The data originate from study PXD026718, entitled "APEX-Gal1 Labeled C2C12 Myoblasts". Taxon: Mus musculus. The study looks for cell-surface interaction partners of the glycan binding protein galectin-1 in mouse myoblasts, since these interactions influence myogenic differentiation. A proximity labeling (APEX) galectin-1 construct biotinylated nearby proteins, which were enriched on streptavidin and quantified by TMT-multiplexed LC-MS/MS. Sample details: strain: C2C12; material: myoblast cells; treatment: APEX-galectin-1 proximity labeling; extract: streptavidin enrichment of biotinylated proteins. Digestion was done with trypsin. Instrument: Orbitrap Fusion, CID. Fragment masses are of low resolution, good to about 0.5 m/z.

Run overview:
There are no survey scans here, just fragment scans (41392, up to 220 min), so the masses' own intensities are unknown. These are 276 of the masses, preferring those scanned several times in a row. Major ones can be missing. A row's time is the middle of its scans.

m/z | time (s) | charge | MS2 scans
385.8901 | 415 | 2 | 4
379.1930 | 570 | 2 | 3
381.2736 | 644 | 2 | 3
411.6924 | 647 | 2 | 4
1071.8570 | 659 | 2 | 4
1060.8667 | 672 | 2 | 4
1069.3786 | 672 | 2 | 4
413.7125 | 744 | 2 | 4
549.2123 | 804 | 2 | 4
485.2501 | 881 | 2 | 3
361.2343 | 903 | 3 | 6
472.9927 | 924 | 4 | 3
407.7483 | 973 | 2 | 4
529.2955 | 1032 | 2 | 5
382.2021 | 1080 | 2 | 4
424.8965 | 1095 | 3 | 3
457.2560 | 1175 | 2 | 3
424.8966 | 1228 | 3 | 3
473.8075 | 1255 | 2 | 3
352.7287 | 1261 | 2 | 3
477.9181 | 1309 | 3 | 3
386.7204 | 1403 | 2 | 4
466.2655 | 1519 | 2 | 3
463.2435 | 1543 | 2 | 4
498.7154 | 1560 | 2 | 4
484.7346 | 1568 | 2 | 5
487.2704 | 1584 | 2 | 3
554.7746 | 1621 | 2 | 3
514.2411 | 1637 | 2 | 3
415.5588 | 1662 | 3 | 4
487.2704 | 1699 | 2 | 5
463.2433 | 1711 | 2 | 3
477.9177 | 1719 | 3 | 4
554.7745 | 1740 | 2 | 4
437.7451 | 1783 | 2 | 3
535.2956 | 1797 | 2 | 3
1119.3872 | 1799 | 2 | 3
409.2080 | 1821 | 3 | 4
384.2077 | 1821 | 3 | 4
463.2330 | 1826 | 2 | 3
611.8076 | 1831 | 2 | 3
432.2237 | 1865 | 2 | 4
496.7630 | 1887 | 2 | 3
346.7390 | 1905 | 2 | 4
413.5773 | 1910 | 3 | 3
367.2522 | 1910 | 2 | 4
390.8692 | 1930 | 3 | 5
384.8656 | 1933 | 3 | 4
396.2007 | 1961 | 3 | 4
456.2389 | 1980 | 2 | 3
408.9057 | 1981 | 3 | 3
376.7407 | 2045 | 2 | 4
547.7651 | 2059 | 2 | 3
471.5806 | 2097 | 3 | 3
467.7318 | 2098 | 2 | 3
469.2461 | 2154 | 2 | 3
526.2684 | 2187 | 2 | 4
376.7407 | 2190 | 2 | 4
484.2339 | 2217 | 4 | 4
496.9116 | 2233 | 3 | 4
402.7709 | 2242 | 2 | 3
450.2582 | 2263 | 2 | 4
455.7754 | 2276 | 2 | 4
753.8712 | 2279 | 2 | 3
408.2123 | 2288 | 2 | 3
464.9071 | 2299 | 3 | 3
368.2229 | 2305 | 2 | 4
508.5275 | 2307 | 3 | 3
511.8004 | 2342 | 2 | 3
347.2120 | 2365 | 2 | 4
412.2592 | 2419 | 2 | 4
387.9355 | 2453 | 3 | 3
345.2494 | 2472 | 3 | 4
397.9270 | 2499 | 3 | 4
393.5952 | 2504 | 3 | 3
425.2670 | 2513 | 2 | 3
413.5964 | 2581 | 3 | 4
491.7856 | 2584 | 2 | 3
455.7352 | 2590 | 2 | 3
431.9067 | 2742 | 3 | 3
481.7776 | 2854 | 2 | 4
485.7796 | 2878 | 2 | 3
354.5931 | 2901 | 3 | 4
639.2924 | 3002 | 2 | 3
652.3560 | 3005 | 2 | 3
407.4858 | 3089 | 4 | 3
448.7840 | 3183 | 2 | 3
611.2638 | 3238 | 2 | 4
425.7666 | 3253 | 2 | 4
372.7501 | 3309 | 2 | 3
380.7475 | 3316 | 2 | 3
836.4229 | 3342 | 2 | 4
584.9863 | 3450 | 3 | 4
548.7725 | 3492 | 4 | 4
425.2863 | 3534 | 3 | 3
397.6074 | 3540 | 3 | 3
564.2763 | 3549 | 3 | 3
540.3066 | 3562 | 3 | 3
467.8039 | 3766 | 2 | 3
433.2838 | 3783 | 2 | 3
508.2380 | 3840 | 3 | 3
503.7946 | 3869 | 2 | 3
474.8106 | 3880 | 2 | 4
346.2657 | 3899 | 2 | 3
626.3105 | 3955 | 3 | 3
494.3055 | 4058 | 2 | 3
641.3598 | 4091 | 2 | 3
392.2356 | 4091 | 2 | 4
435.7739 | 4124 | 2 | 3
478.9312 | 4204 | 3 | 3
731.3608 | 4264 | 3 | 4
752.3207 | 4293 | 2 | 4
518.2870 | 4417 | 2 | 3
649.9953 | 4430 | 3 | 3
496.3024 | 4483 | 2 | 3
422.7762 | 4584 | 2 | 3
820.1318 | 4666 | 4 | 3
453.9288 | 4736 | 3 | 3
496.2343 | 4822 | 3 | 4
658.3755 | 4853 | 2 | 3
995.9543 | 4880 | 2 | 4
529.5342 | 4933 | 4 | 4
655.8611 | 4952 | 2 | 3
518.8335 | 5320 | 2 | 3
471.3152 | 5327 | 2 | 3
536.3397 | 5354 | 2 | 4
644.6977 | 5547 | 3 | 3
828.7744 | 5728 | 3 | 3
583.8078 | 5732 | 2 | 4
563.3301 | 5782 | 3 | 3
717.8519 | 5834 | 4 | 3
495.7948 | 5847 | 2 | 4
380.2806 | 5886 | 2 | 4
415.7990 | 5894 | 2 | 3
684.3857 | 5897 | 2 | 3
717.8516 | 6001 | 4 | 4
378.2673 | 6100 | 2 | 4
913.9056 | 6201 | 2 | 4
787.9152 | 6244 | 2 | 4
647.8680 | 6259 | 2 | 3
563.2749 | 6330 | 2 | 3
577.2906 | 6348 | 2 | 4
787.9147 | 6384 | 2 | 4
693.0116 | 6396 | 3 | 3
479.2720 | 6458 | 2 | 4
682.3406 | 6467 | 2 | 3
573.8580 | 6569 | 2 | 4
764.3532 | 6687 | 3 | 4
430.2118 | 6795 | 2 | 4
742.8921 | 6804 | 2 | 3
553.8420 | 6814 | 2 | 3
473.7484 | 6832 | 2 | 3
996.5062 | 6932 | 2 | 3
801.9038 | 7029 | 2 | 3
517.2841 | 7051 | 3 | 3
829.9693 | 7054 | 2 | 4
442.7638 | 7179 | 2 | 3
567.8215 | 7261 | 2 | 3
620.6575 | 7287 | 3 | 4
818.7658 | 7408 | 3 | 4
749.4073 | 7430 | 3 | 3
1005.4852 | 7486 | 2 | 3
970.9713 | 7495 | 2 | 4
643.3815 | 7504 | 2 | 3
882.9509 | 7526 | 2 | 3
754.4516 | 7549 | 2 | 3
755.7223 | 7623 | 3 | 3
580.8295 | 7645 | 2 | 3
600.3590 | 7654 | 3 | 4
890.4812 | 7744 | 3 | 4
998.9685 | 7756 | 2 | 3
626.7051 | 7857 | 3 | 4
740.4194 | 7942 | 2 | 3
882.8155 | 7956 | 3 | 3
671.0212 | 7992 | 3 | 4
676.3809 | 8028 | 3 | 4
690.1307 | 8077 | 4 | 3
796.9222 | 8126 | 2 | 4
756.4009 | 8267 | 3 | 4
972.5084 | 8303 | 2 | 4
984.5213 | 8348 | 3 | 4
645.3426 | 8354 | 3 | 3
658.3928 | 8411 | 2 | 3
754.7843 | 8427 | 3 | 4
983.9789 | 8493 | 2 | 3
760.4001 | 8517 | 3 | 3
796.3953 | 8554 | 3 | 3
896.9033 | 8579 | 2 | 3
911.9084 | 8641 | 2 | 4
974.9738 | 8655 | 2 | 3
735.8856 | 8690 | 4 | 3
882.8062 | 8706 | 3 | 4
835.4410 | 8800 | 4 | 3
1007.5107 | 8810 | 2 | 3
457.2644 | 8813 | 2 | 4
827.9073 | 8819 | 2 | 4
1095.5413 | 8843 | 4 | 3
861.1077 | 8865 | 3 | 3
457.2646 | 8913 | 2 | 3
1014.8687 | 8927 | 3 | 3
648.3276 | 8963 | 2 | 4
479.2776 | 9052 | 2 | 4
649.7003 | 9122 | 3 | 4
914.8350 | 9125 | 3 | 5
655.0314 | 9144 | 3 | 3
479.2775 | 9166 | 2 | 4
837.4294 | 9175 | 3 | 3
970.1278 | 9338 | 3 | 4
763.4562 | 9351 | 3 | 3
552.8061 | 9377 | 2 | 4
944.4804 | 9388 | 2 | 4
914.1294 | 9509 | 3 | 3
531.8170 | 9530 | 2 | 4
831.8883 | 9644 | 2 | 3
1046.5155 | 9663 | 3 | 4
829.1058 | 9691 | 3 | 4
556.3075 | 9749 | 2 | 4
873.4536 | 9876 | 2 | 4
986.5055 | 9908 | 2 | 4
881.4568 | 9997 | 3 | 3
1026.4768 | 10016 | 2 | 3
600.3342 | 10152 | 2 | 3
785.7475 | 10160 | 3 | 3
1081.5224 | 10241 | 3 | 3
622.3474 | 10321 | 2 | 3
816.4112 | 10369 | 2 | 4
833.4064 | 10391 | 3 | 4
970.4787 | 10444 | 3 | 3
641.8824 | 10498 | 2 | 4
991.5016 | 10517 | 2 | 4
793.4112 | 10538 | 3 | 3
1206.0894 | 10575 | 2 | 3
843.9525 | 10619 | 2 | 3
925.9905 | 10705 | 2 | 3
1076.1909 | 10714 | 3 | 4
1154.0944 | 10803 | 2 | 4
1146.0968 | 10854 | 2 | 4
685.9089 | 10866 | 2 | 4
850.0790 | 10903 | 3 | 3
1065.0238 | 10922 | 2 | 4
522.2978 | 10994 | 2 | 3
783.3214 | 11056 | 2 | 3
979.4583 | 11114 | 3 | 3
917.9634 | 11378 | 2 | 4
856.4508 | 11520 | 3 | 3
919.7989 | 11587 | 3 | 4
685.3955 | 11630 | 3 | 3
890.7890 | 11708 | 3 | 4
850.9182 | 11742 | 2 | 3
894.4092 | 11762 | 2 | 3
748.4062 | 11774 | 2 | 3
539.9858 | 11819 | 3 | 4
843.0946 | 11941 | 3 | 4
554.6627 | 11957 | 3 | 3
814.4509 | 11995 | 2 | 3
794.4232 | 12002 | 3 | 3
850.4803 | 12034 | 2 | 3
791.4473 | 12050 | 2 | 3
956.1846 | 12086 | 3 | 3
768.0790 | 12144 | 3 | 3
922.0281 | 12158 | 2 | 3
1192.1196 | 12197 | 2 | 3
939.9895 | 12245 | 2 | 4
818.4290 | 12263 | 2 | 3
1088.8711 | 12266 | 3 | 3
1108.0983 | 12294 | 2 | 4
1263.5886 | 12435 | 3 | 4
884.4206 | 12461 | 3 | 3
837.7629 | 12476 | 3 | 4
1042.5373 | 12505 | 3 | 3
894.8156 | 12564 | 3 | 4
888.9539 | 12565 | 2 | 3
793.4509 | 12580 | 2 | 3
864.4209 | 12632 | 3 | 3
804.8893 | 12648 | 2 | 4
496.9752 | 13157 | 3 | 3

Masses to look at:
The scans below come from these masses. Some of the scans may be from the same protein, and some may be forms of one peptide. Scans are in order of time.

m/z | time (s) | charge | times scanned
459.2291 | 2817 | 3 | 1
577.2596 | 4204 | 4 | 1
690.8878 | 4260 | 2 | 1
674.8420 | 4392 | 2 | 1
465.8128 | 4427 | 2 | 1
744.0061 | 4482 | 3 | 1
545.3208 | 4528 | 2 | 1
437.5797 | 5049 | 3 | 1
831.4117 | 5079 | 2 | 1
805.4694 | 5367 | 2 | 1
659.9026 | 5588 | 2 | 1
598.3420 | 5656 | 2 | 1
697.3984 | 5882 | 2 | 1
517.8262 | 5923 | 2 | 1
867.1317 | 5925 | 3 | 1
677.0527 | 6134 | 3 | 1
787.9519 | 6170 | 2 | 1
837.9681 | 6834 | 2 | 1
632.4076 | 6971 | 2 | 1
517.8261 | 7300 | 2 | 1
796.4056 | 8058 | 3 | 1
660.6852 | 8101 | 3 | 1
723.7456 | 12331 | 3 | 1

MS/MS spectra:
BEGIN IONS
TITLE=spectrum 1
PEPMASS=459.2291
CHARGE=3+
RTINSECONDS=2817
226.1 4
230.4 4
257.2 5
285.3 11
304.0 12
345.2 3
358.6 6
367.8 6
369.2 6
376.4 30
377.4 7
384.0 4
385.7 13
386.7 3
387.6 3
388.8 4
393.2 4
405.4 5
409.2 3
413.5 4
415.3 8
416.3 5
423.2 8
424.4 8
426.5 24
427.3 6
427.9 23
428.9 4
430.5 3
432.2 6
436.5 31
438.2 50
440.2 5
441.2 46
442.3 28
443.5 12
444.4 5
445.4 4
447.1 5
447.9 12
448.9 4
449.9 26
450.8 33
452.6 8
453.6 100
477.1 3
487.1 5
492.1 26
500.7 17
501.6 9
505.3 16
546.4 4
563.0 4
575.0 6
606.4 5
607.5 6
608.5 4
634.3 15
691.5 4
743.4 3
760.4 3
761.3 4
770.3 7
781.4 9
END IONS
Likeliest peptide: HGPDAEYTEK(tmt) (confidence 0.80)
Marked peaks: 376.4 -> y1, 505.3 -> y2, 606.4 -> y3, 449.9 -> y5++, 770.3 -> b7, 385.7 -> b7++, 436.5 -> b8++, 500.7 -> b9++, 304.0 -> y3++ or b6++, 453.6 -> precursor-H2O+++, 377.4 -> y1 isotope

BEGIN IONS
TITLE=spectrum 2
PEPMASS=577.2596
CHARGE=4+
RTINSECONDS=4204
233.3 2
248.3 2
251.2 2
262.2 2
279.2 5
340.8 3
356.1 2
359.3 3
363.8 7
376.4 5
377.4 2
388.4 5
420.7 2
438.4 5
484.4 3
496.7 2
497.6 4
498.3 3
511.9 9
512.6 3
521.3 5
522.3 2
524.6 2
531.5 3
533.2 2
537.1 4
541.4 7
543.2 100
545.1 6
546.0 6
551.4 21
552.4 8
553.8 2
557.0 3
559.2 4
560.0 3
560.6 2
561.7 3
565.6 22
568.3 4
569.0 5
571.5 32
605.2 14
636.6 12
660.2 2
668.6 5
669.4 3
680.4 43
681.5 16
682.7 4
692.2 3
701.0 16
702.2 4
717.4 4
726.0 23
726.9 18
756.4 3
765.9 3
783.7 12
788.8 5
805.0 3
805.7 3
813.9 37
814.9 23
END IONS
Likeliest peptide: (tmt)-GTYEPEEDWEDHREER (confidence 0.98)
Marked peaks: 636.6 -> y9++, 701.0 -> y10++, 813.9 -> y12++, 543.2 -> y12+++, 388.4 -> b2, 551.4 -> b3, 680.4 -> b4, 552.4 -> b3 isotope, 681.5 -> b4 isotope

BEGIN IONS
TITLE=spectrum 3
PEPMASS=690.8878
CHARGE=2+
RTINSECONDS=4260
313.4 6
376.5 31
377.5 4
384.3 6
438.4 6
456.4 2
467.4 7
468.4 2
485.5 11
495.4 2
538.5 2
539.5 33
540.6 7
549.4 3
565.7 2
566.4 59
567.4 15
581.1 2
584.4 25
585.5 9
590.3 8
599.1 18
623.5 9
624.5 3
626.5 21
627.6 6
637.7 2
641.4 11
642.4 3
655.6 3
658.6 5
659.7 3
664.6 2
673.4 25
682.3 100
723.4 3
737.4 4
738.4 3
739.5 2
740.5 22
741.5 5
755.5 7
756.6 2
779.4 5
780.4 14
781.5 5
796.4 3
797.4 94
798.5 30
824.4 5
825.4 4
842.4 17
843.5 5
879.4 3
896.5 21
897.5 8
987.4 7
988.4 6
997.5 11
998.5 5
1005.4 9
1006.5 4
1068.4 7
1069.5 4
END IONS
Likeliest peptide: ALQATVGNSYK(tmt) (confidence 0.99)
Marked peaks: 376.5 -> y1, 539.5 -> y2, 626.5 -> y3, 740.5 -> y4, 797.4 -> y5, 896.5 -> y6, 997.5 -> y7, 599.1 -> y9++, 313.4 -> b3, 384.3 -> b4, 485.5 -> b5, 584.4 -> b6, 641.4 -> b7, 755.5 -> b8, 842.4 -> b9, 1005.4 -> b10, 723.4 -> y4-NH3, 779.4 -> y5-H2O, 780.4 -> y5-NH3, 879.4 -> y6-NH3, 467.4 -> b5-H2O, 566.4 -> b6-H2O, 623.5 -> b7-H2O, 737.4 -> b8-H2O, 682.3 -> precursor-H2O++, 377.5 -> y1 isotope, 540.6 -> y2 isotope, 585.5 -> b6 isotope, 627.6 -> y3 isotope, 642.4 -> b7 isotope, 741.5 -> y4 isotope, 756.6 -> b8 isotope, 781.5 -> y5-NH3 isotope, 798.5 -> y5 isotope, 843.5 -> b9 isotope, 897.5 -> y6 isotope, 998.5 -> y7 isotope, 1006.5 -> b10 isotope

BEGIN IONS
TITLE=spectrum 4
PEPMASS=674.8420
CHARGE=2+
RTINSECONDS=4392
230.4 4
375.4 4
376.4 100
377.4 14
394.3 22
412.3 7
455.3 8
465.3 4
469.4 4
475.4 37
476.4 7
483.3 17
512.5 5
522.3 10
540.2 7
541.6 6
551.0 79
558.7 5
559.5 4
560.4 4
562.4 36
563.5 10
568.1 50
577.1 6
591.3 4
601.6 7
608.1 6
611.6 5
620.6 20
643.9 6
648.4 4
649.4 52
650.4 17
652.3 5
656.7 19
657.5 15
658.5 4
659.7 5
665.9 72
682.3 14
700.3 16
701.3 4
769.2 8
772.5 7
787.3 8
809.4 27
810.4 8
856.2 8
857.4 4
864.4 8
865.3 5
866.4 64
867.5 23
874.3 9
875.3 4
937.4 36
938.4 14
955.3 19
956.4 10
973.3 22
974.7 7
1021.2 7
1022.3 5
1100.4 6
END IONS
Likeliest peptide: FTYAGC(cam)SSVK(tmt) (confidence 0.99)
Marked peaks: 376.4 -> y1, 475.4 -> y2, 562.4 -> y3, 649.4 -> y4, 809.4 -> y5, 866.4 -> y6, 937.4 -> y7, 469.4 -> y7++, 551.0 -> y8++, 412.3 -> b3, 483.3 -> b4, 540.2 -> b5, 700.3 -> b6, 787.3 -> b7, 874.3 -> b8, 973.3 -> b9, 394.3 -> b3-H2O, 465.3 -> b4-H2O, 522.3 -> b5-H2O, 682.3 -> b6-H2O, 769.2 -> b7-H2O, 856.2 -> b8-H2O, 955.3 -> b9-H2O, 455.3 -> a4, 665.9 -> precursor-H2O++, 377.4 -> y1 isotope, 476.4 -> y2 isotope, 563.5 -> y3 isotope, 650.4 -> y4 isotope, 701.3 -> b6 isotope, 810.4 -> y5 isotope, 857.4 -> b8-H2O isotope, 867.5 -> y6 isotope, 875.3 -> b8 isotope, 938.4 -> y7 isotope, 956.4 -> b9-H2O isotope

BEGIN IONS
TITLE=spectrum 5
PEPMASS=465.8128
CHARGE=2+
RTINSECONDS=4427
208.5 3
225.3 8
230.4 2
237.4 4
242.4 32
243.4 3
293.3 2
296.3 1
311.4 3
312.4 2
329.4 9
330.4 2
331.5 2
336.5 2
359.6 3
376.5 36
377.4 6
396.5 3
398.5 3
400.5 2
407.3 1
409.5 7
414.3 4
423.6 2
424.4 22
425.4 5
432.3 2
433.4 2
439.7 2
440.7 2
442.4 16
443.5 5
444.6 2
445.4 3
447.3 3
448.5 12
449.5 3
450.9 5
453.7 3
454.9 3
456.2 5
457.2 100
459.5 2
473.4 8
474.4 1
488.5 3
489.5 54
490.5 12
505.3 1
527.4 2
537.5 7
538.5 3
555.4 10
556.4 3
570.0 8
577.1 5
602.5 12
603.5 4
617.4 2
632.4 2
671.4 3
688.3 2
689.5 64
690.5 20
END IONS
Likeliest peptide: IAGSIIK(tmt) (confidence 0.95)
Marked peaks: 376.5 -> y1, 489.5 -> y2, 602.5 -> y3, 689.5 -> y4, 242.4 -> b3, 329.4 -> b4, 442.4 -> b5, 555.4 -> b6, 311.4 -> b4-H2O, 424.4 -> b5-H2O, 537.5 -> b6-H2O, 457.2 -> precursor-H2O++, 377.4 -> y1 isotope, 425.4 -> b5-H2O isotope, 443.5 -> b5 isotope, 490.5 -> y2 isotope, 538.5 -> b6-H2O isotope, 556.4 -> b6 isotope, 603.5 -> y3 isotope, 690.5 -> y4 isotope

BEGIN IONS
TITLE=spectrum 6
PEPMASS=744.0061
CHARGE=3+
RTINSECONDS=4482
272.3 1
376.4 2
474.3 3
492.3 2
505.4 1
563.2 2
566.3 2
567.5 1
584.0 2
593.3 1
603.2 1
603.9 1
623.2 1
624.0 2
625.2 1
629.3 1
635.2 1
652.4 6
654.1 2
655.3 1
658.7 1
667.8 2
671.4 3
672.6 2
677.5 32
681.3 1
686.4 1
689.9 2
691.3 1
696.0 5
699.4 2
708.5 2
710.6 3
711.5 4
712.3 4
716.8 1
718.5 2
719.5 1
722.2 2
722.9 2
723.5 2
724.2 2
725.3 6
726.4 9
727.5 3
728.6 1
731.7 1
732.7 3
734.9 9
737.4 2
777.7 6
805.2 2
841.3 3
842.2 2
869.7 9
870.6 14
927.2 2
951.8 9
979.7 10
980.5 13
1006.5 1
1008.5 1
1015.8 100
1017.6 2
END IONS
Likeliest peptide: TVAGYGQYSHPAEFETTSER (confidence 0.99)
Marked peaks: 722.2 -> y6, 584.0 -> y10++, 652.4 -> y11++, 696.0 -> y12++, 841.3 -> y14++, 951.8 -> y16++, 979.7 -> y17++, 1015.8 -> y18++, 677.5 -> y18+++ or b7, 869.7 -> y15++ or b16++

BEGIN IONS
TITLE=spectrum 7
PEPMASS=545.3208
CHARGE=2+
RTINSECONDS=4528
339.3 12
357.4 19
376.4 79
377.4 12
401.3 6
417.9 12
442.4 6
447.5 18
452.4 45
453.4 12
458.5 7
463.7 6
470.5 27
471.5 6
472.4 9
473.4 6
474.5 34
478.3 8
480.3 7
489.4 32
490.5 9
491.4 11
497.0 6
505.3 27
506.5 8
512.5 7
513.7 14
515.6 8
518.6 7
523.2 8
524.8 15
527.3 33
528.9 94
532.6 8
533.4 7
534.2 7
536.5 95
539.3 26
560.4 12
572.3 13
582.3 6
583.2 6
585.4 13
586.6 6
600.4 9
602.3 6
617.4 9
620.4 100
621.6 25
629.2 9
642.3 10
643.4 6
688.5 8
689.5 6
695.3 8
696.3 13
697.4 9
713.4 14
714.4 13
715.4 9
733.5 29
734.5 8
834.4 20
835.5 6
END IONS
Likeliest peptide: AALTIDEK(tmt) (confidence 0.99)
Marked peaks: 376.4 -> y1, 505.3 -> y2, 620.4 -> y3, 733.5 -> y4, 834.4 -> y5, 417.9 -> y5++, 474.5 -> y6++, 357.4 -> b4, 470.5 -> b5, 585.4 -> b6, 602.3 -> y3-H2O, 339.3 -> b4-H2O, 452.4 -> b5-H2O, 696.3 -> b7-H2O, 442.4 -> a5, 536.5 -> precursor-H2O++, 377.4 -> y1 isotope, 453.4 -> b5-H2O isotope, 471.5 -> b5 isotope, 621.6 -> y3 isotope, 734.5 -> y4 isotope, 835.5 -> y5 isotope

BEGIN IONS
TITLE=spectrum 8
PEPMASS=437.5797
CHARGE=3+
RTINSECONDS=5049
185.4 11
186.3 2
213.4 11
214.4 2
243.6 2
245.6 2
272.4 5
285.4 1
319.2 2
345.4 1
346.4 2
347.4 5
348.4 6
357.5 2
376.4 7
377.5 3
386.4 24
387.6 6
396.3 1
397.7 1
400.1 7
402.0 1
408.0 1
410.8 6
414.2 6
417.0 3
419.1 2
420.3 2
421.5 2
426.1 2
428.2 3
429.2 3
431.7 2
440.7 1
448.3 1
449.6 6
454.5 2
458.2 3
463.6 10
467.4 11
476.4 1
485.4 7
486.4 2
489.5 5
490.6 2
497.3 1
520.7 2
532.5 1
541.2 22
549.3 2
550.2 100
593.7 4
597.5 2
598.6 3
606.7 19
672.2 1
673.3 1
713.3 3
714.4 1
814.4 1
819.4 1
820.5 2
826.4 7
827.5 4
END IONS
Likeliest peptide: (tmt)-RNDRGPGGPR (confidence 0.50)
Marked peaks: 272.4 -> y2, 597.5 -> b3-H2O, 386.4 -> y4 or b1, 463.6 -> b6++ or y9++

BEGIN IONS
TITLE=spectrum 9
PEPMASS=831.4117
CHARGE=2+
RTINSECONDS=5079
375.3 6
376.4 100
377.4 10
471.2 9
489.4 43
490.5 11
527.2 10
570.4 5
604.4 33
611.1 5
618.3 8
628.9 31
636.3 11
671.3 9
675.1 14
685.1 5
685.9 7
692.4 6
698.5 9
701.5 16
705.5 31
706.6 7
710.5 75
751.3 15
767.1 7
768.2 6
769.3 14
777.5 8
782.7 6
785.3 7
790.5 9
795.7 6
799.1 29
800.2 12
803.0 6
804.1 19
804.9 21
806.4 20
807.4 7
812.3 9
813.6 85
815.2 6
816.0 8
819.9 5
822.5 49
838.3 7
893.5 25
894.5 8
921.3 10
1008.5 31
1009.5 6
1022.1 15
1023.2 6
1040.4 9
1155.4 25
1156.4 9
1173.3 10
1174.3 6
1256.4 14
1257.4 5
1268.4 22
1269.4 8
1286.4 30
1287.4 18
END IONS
Likeliest peptide: EIYTM(ox)DSTTDIK(tmt) (confidence 0.99)
Marked peaks: 376.4 -> y1, 489.4 -> y2, 604.4 -> y3, 705.5 -> y4, 806.4 -> y5, 893.5 -> y6, 1008.5 -> y7, 1256.4 -> y9, 628.9 -> y9++, 710.5 -> y10++, 767.1 -> y11++, 769.3 -> b6, 1173.3 -> b10, 1286.4 -> b11, 471.2 -> y2-H2O, 636.3 -> b5-H2O, 751.3 -> b6-H2O, 838.3 -> b7-H2O, 1040.4 -> b9-H2O, 1268.4 -> b11-H2O, 1155.4 -> y8 or b10-H2O, 822.5 -> precursor-H2O++, 377.4 -> y1 isotope, 490.5 -> y2 isotope, 706.6 -> y4 isotope, 807.4 -> y5 isotope, 894.5 -> y6 isotope, 1009.5 -> y7 isotope, 1174.3 -> b10 isotope, 1257.4 -> y9 isotope, 1269.4 -> b11-H2O isotope, 1287.4 -> b11 isotope

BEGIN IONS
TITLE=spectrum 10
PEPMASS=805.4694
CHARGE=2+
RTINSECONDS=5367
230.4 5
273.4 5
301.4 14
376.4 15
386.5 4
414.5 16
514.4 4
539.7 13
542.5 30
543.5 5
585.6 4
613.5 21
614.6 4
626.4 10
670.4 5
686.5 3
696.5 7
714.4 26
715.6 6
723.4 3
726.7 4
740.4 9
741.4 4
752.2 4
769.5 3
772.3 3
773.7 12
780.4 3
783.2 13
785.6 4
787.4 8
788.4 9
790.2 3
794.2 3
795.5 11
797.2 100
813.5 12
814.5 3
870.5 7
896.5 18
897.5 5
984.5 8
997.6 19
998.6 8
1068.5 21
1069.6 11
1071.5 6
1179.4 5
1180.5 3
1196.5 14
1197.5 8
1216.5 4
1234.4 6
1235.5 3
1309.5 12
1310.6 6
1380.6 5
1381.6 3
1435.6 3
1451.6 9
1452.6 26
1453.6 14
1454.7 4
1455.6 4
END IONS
Against scan 3, this peptide measures about 229.16 Da heavier. Recurring here: scan 3's y1, y3, y4, y6 and y7. Moved by the same mass: that scan's b3 to 542.5, b4 to 613.5, b5 to 714.4, b6 to 813.5, b7 to 870.5.
Likeliest peptide: (tmt)-ALQATVGNSYK(tmt) (confidence 0.99)
Marked peaks: 376.4 -> y1, 626.4 -> y3, 740.4 -> y4, 896.5 -> y6, 997.6 -> y7, 1068.5 -> y8, 1196.5 -> y9, 1309.5 -> y10, 301.4 -> b1, 414.5 -> b2, 542.5 -> b3, 613.5 -> b4, 714.4 -> b5, 813.5 -> b6, 870.5 -> b7, 984.5 -> b8, 1071.5 -> b9, 723.4 -> y4-NH3, 780.4 -> y5-NH3, 696.5 -> b5-H2O, 795.5 -> b6-H2O, 273.4 -> a1, 386.5 -> a2, 514.4 -> a3, 585.6 -> a4, 686.5 -> a5, 785.6 -> a6, 543.5 -> b3 isotope, 614.6 -> b4 isotope, 715.6 -> b5 isotope, 741.4 -> y4 isotope, 814.5 -> b6 isotope, 897.5 -> y6 isotope, 998.6 -> y7 isotope, 1069.6 -> y8 isotope, 1197.5 -> y9 isotope, 1310.6 -> y10 isotope

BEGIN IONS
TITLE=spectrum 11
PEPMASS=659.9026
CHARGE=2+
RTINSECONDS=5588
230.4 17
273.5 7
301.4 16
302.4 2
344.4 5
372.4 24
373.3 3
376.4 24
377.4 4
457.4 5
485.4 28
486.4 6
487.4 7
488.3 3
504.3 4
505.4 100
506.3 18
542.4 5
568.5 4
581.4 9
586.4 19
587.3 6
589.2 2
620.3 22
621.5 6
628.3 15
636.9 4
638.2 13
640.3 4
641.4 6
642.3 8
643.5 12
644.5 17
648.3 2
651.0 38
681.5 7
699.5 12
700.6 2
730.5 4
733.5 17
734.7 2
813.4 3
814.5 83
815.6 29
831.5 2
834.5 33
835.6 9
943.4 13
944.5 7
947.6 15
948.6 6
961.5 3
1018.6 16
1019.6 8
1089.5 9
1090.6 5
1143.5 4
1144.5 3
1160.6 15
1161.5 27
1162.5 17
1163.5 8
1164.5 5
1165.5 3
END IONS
Against scan 7, this peptide measures about 229.16 Da heavier. Recurring here: that scan's y1, y2, y3, y4 and y5. Moved by the same mass: scan 7's b4 to 586.4, b5 to 699.5, b6 to 814.5.
Likeliest peptide: (tmt)-AALTIDEK(tmt) (confidence 0.99)
Marked peaks: 376.4 -> y1, 505.4 -> y2, 620.3 -> y3, 733.5 -> y4, 834.5 -> y5, 947.6 -> y6, 1018.6 -> y7, 301.4 -> b1, 372.4 -> b2, 485.4 -> b3, 586.4 -> b4, 699.5 -> b5, 814.5 -> b6, 943.4 -> b7, 487.4 -> y2-H2O, 568.5 -> b4-H2O, 681.5 -> b5-H2O, 344.4 -> a2, 457.4 -> a3, 651.0 -> precursor-H2O++, 373.3 -> b2 isotope, 377.4 -> y1 isotope, 486.4 -> b3 isotope, 506.3 -> y2 isotope, 587.3 -> b4 isotope, 621.5 -> y3 isotope, 700.6 -> b5 isotope, 815.6 -> b6 isotope, 835.6 -> y5 isotope, 944.5 -> b7 isotope, 948.6 -> y6 isotope, 1019.6 -> y7 isotope

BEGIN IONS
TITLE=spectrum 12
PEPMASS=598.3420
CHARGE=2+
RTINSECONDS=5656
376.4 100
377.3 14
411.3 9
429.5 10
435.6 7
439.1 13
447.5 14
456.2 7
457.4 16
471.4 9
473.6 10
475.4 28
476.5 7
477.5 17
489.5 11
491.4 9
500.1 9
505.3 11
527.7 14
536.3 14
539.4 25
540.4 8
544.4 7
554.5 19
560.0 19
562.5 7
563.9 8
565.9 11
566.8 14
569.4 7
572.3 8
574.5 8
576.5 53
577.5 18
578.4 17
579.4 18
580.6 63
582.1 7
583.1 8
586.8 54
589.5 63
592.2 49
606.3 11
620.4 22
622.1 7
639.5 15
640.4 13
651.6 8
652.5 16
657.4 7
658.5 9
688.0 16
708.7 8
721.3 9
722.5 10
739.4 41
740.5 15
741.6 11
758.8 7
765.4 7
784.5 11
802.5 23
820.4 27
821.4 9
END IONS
Likeliest peptide: EVDIYTVK(tmt) (confidence 0.95)
Marked peaks: 376.4 -> y1, 475.4 -> y2, 576.5 -> y3, 739.4 -> y4, 620.4 -> b5, 721.3 -> b6, 820.4 -> b7, 802.5 -> b7-H2O, 457.4 -> b4 or y2-H2O, 589.5 -> precursor-H2O++, 377.3 -> y1 isotope, 476.5 -> y2 isotope, 577.5 -> y3 isotope, 740.5 -> y4 isotope, 821.4 -> b7 isotope

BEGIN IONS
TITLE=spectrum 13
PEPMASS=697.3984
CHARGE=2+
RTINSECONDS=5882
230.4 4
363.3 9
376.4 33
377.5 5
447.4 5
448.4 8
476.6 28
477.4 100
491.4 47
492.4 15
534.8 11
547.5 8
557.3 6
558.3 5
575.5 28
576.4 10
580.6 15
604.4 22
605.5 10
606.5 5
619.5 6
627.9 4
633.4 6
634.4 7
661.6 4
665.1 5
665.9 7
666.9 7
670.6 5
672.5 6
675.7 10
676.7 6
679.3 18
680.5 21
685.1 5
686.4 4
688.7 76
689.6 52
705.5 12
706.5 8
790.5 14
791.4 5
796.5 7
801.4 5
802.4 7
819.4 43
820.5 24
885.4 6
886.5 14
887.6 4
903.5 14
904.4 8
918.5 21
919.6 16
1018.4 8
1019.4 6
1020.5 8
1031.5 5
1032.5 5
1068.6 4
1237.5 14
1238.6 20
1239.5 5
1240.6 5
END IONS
Likeliest peptide: FSQIVNTLDK(tmt) (confidence 0.99)
Marked peaks: 376.4 -> y1, 491.4 -> y2, 604.4 -> y3, 705.5 -> y4, 819.4 -> y5, 918.5 -> y6, 580.6 -> y8++, 363.3 -> b3, 575.5 -> b5, 790.5 -> b7, 903.5 -> b8, 1018.4 -> b9, 557.3 -> b5-H2O, 672.5 -> b6-NH3, 885.4 -> b8-H2O, 886.5 -> b8-NH3, 448.4 -> a4, 688.7 -> precursor-H2O++, 377.5 -> y1 isotope, 492.4 -> y2 isotope, 576.4 -> b5 isotope, 605.5 -> y3 isotope, 791.4 -> b7 isotope, 820.5 -> y5 isotope, 887.6 -> b8-NH3 isotope, 904.4 -> b8 isotope, 1019.4 -> b9 isotope

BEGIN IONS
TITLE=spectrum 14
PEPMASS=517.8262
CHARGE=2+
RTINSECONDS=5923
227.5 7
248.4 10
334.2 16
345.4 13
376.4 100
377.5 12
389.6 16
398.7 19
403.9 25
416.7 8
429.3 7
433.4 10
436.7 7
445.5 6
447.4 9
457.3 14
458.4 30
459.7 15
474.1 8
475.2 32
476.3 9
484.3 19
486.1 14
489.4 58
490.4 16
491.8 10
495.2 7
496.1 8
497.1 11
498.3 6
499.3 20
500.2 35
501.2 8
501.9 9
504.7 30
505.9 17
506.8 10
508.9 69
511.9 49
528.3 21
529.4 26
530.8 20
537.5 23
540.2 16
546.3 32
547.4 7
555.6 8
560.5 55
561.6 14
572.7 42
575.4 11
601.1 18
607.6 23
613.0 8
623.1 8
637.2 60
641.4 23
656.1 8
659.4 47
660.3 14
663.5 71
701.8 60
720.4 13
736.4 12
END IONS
Likeliest peptide: EVFVAIK(tmt) (confidence 0.95)
Marked peaks: 376.4 -> y1, 489.4 -> y2, 560.5 -> y3, 403.9 -> y5++, 475.2 -> b4, 546.3 -> b5, 457.3 -> b4-H2O, 528.3 -> b5-H2O, 641.4 -> b6-H2O, 659.4 -> y4 or b6, 508.9 -> precursor-H2O++, 377.5 -> y1 isotope, 476.3 -> b4 isotope, 490.4 -> y2 isotope, 547.4 -> b5 isotope, 561.6 -> y3 isotope

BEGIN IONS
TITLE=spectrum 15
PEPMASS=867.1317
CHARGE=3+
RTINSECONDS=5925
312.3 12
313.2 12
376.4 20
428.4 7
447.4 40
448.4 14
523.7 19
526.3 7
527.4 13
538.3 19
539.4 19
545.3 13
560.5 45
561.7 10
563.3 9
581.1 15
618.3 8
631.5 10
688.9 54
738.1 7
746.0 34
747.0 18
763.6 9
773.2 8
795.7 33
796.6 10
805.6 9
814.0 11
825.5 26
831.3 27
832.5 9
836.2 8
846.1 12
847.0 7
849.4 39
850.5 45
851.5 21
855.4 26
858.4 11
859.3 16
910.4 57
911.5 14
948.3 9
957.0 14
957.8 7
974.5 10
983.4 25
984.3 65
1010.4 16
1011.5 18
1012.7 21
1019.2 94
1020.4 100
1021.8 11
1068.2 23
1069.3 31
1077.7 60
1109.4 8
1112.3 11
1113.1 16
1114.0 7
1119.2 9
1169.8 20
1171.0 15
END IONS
Likeliest peptide: TC(cam)TTVAFTQVNSEDK(tmt)GALAK(tmt) (confidence 0.99)
Marked peaks: 376.4 -> y1, 447.4 -> y2, 560.5 -> y3, 631.5 -> y4, 523.7 -> y6++, 581.1 -> y7++, 746.0 -> y10++, 795.7 -> y11++, 910.4 -> y13++, 1019.2 -> y15++, 1119.2 -> y17++, 1169.8 -> y18++, 563.3 -> b5, 1010.4 -> b9, 1020.4 -> b17++, 545.3 -> b5-H2O, 688.9 -> y5 or y9++, 448.4 -> y2 isotope

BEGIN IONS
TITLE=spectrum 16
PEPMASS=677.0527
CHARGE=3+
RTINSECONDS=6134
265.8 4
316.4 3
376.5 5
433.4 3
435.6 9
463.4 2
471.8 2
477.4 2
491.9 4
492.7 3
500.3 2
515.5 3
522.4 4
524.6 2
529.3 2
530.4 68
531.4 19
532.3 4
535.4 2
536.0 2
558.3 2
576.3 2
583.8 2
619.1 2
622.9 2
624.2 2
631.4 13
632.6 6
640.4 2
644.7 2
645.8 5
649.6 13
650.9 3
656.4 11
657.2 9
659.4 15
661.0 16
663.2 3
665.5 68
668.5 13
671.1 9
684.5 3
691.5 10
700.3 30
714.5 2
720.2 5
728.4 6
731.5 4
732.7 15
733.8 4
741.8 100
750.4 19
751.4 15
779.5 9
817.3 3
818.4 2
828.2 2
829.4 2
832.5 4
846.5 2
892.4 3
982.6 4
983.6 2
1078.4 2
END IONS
Likeliest peptide: (tmt)-GNLAVNALSNNTTPGK(tmt) (confidence 0.99)
Marked peaks: 376.5 -> y1, 433.4 -> y2, 530.4 -> y3, 265.8 -> y3++, 631.4 -> y4, 316.4 -> y4++, 732.7 -> y5, 846.5 -> y6, 524.6 -> y8++, 684.5 -> b5, 435.6 -> b7++, 982.6 -> b8, 491.9 -> b8++, 649.6 -> b11++, 700.3 -> b12++, 750.4 -> b13++, 741.8 -> b13-H2O++, 531.4 -> y3 isotope, 632.6 -> y4 isotope, 733.8 -> y5 isotope, 983.6 -> b8 isotope

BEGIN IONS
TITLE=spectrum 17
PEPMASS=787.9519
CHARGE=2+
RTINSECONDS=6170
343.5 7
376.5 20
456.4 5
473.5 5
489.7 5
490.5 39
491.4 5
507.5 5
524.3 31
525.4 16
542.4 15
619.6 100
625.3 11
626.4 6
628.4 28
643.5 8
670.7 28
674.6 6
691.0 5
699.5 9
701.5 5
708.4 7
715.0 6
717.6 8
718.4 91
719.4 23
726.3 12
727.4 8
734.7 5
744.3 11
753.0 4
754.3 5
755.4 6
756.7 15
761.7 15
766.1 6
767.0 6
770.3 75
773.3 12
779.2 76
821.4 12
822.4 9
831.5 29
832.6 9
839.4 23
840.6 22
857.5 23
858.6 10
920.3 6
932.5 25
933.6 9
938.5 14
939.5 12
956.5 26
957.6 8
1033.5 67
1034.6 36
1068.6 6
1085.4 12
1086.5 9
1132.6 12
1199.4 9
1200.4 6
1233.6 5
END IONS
Likeliest peptide: AGVNTVTTLVENK(tmt) (confidence 0.99)
Marked peaks: 376.5 -> y1, 490.5 -> y2, 619.6 -> y3, 718.4 -> y4, 831.5 -> y5, 932.5 -> y6, 1033.5 -> y7, 1132.6 -> y8, 1233.6 -> y9, 674.6 -> y10++, 542.4 -> b6, 643.5 -> b7, 744.3 -> b8, 857.5 -> b9, 956.5 -> b10, 701.5 -> y4-NH3, 524.3 -> b6-H2O, 625.3 -> b7-H2O, 726.3 -> b8-H2O, 839.4 -> b9-H2O, 938.5 -> b10-H2O, 1068.6 -> b11-NH3, 779.2 -> precursor-H2O++, 491.4 -> y2 isotope, 719.4 -> y4 isotope, 832.6 -> y5 isotope, 858.6 -> b9 isotope, 933.6 -> y6 isotope, 957.6 -> b10 isotope, 1034.6 -> y7 isotope

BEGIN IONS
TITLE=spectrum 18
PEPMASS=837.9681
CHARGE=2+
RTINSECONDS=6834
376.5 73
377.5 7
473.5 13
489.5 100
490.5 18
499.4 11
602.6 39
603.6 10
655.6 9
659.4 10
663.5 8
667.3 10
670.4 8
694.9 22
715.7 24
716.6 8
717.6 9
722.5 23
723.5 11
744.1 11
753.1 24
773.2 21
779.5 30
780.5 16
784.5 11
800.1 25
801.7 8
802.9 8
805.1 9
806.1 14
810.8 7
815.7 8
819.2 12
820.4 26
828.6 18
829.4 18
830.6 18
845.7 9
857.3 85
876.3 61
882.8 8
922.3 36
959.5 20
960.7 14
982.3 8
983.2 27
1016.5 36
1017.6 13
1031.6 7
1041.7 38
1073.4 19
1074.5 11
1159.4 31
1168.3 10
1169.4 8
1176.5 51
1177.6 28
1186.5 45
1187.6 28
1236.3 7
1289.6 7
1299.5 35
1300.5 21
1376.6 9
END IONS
Likeliest peptide: VAQSLC(cam)GEDLIIK(tmt) (confidence 0.99)
Marked peaks: 376.5 -> y1, 489.5 -> y2, 602.6 -> y3, 715.7 -> y4, 830.6 -> y5, 959.5 -> y6, 1016.5 -> y7, 1176.5 -> y8, 1289.6 -> y9, 1376.6 -> y10, 753.1 -> y11++, 499.4 -> b5, 659.4 -> b6, 1073.4 -> b10, 1186.5 -> b11, 1299.5 -> b12, 377.5 -> y1 isotope, 490.5 -> y2 isotope, 603.6 -> y3 isotope, 716.6 -> y4 isotope, 960.7 -> y6 isotope, 1017.6 -> y7 isotope, 1074.5 -> b10 isotope, 1177.6 -> y8 isotope, 1187.6 -> b11 isotope, 1300.5 -> b12 isotope

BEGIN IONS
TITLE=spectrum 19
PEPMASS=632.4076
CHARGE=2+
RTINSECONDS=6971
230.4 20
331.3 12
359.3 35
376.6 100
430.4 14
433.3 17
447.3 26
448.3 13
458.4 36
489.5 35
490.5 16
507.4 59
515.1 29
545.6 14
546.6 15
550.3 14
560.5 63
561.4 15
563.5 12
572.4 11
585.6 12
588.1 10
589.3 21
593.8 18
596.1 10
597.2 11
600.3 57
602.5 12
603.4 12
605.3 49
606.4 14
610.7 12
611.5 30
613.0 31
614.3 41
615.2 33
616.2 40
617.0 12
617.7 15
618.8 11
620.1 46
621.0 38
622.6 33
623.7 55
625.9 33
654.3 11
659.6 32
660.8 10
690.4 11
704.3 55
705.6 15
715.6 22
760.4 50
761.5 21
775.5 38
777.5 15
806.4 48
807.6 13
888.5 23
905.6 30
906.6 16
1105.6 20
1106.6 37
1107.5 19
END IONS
Relative to scan 14, this peptide measures about 229.16 Da heavier. Recurring here: scan 14's y1, y2 and y3. Moved by the same mass: that scan's b5 to 775.5.
Likeliest peptide: (tmt)-EVFVAIK(tmt) (confidence 0.99)
Marked peaks: 376.6 -> y1, 489.5 -> y2, 560.5 -> y3, 659.6 -> y4, 806.4 -> y5, 905.6 -> y6, 359.3 -> b1, 458.4 -> b2, 605.3 -> b3, 775.5 -> b5, 888.5 -> b6, 331.3 -> a1, 430.4 -> a2, 623.7 -> precursor-H2O++, 561.4 -> y3 isotope, 606.4 -> b3 isotope, 807.6 -> y5 isotope, 906.6 -> y6 isotope

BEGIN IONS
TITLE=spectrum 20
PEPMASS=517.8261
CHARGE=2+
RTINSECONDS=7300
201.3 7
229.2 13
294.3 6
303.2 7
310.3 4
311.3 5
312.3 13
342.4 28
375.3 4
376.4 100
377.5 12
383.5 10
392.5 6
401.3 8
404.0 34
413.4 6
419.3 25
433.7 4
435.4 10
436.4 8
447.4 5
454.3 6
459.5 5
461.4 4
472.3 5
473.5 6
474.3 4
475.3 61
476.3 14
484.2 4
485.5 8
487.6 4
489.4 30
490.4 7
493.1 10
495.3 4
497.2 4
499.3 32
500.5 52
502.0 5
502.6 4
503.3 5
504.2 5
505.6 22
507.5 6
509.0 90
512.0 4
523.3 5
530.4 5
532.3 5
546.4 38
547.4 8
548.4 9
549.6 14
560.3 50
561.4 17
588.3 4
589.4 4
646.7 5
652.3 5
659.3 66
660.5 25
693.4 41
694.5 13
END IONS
The same precursor as scan 14, but 23 min later. Recurring here: that scan's b4, b5, y1, y2, y3 and y5++.
Likeliest peptide: EVFVAIK(tmt) (confidence 0.85)
Marked peaks: 376.4 -> y1, 489.4 -> y2, 560.3 -> y3, 404.0 -> y5++, 229.2 -> b2, 475.3 -> b4, 546.4 -> b5, 201.3 -> a2, 659.3 -> b6 or y4, 509.0 -> precursor-H2O++, 377.5 -> y1 isotope, 476.3 -> b4 isotope, 490.4 -> y2 isotope, 547.4 -> b5 isotope, 561.4 -> y3 isotope

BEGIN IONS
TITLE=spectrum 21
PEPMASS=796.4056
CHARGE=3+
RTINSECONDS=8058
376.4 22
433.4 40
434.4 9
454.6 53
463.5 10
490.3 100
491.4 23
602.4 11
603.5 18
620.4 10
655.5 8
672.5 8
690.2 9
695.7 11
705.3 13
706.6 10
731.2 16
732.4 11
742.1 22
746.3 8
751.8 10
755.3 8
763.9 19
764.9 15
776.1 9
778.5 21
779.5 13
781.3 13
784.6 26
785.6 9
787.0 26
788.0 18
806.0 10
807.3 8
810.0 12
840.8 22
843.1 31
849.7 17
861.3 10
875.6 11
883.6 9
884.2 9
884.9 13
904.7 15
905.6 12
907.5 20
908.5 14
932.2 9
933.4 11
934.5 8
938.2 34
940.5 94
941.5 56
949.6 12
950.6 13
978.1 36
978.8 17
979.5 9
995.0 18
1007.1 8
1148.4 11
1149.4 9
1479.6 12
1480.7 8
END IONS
Likeliest peptide: (tmt)-FLEDDPSDPTYTSSLGGK(tmt) (confidence 0.90)
Marked peaks: 376.4 -> y1, 433.4 -> y2, 603.5 -> y4, 620.4 -> y10++, 755.3 -> b11++, 806.0 -> b12++, 849.7 -> b13++, 978.1 -> b16++, 672.5 -> y5-H2O, 490.3 -> y3 or b2, 940.5 -> b15-H2O++ or y16-H2O++, 949.6 -> y16++ or b15++, 434.4 -> y2 isotope

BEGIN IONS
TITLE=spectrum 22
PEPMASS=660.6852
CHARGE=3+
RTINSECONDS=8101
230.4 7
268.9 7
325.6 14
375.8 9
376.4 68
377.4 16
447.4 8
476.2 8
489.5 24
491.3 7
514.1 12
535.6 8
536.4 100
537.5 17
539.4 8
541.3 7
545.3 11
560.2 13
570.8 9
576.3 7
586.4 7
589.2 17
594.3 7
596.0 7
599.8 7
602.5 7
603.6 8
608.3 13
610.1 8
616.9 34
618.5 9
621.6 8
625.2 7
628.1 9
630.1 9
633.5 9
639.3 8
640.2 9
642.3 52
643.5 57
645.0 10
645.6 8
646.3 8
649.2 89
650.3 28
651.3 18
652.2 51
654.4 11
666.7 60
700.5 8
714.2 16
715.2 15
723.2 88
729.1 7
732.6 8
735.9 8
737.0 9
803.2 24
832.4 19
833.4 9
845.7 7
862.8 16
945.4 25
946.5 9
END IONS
Likeliest peptide: DLGGRDDLLYNVIC(cam)K(tmt) (confidence 0.40)
Marked peaks: 376.4 -> y1, 536.4 -> y2, 268.9 -> y2++, 649.2 -> y3, 325.6 -> y3++, 862.8 -> y5, 616.9 -> b11++, 666.7 -> b12++, 723.2 -> b13++, 803.2 -> b14++, 714.2 -> b13-H2O++, 586.4 -> a6, 377.4 -> y1 isotope, 537.5 -> y2 isotope, 650.3 -> y3 isotope

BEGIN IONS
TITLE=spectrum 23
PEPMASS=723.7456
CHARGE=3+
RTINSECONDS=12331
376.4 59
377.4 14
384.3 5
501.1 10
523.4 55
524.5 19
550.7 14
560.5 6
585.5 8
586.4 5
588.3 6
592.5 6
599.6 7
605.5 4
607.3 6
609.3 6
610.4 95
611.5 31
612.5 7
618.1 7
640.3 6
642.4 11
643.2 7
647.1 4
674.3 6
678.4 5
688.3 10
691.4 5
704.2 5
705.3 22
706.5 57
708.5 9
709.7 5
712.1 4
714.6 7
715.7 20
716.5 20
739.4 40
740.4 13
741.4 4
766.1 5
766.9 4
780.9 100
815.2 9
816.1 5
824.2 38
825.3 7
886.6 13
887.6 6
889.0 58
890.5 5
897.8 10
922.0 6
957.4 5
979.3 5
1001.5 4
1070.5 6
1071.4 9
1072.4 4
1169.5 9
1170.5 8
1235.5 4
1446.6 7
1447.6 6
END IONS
Likeliest peptide: VLDPNTVFALVNYISFK(tmt) (confidence 0.99)
Marked peaks: 376.4 -> y1, 523.4 -> y2, 610.4 -> y3, 886.6 -> y5, 501.1 -> y6++, 550.7 -> y7++, 979.3 -> y15++, 640.3 -> b6, 739.4 -> b7, 957.4 -> b9, 585.5 -> b11++, 824.2 -> b15++, 897.8 -> b16++, 592.5 -> y3-H2O, 706.5 -> y4-NH3, 815.2 -> b15-H2O++, 642.4 -> b12++ or y9++, 377.4 -> y1 isotope, 524.5 -> y2 isotope, 611.5 -> y3 isotope, 740.4 -> b7 isotope, 887.6 -> y5 isotope

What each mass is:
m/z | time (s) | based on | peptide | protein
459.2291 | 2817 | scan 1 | HGPDAEYTEK(tmt) (uncertain) | Ephb3, if the peptide is right
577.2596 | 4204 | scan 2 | (tmt)-GTYEPEEDWEDHREER | Aqp5
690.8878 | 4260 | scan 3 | ALQATVGNSYK(tmt) | Lamp1
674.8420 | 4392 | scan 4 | FTYAGC(cam)SSVK(tmt) | Ccn1
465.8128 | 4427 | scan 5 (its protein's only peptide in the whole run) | IAGSIIK(tmt) | Fsip2 (rests on one peptide)
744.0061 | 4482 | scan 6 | TVAGYGQYSHPAEFETTSER | Ephb3
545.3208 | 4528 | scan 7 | AALTIDEK(tmt) | SERPINA1 of Bos taurus, a contaminant
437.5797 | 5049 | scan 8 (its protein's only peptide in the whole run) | (tmt)-RNDRGPGGPR (uncertain) | G3bp2, if the peptide is right (rests on one peptide)
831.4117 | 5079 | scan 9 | EIYTM(ox)DSTTDIK(tmt) | Lamp1
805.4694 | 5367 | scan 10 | (tmt)-ALQATVGNSYK(tmt) | Lamp1
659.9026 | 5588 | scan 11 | (tmt)-AALTIDEK(tmt) | SERPINA1 of Bos taurus, a contaminant
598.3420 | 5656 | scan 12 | EVDIYTVK(tmt) | Prmt1 (or a close relative)
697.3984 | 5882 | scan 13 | FSQIVNTLDK(tmt) | Ephb3
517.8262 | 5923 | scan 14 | EVFVAIK(tmt) | Ephb3
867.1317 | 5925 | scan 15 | TC(cam)TTVAFTQVNSEDK(tmt)GALAK(tmt) | Rpl7a
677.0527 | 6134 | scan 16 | (tmt)-GNLAVNALSNNTTPGK(tmt) | Aqp5
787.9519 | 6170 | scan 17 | AGVNTVTTLVENK(tmt) | Rpl7a
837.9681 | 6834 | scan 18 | VAQSLC(cam)GEDLIIK(tmt) | Tardbp
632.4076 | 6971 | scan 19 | (tmt)-EVFVAIK(tmt) | Ephb3
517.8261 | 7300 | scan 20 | EVFVAIK(tmt) | Ephb3
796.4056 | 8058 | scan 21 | (tmt)-FLEDDPSDPTYTSSLGGK(tmt) | Ephb3
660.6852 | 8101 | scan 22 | DLGGRDDLLYNVIC(cam)K(tmt) (only a guess) | Ephb3, if the peptide is right
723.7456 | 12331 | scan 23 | VLDPNTVFALVNYISFK(tmt) | SERPINA1 of Bos taurus, a contaminant

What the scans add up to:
- Scans 2 and 16: 2 peptides of Aquaporin-5 (Aqp5, Q9WTY4). These scans cover residues 115-130 and 241-256 of its 265 residues.
- Scans 3, 9 and 10: 2 peptides of Lysosome-associated membrane glycoprotein 1 (Lamp1, P11438). These scans cover residues 129-140 and 316-326 of its 406 residues.
- Scans 6, 13, 14, 19, 20 and 21: 4 peptides of Ephrin type-B receptor 3 (Ephb3, P54754). These scans cover residues 522-541, 654-660, 777-794 and 880-889 of its 993 residues. Scans 1 and 22 may belong here too.
- Scans 7, 11 and 23: 2 peptides of Alpha-1-antiproteinase (SERPINA1, P34955, Bos taurus), a common contaminant. These scans cover residues 197-213 and 358-365 of its 416 residues.
- Scans 15 and 17: 2 peptides of Large ribosomal subunit protein eL8 (Rpl7a, P12970). These scans cover residues 138-150 and 198-217 of its 266 residues.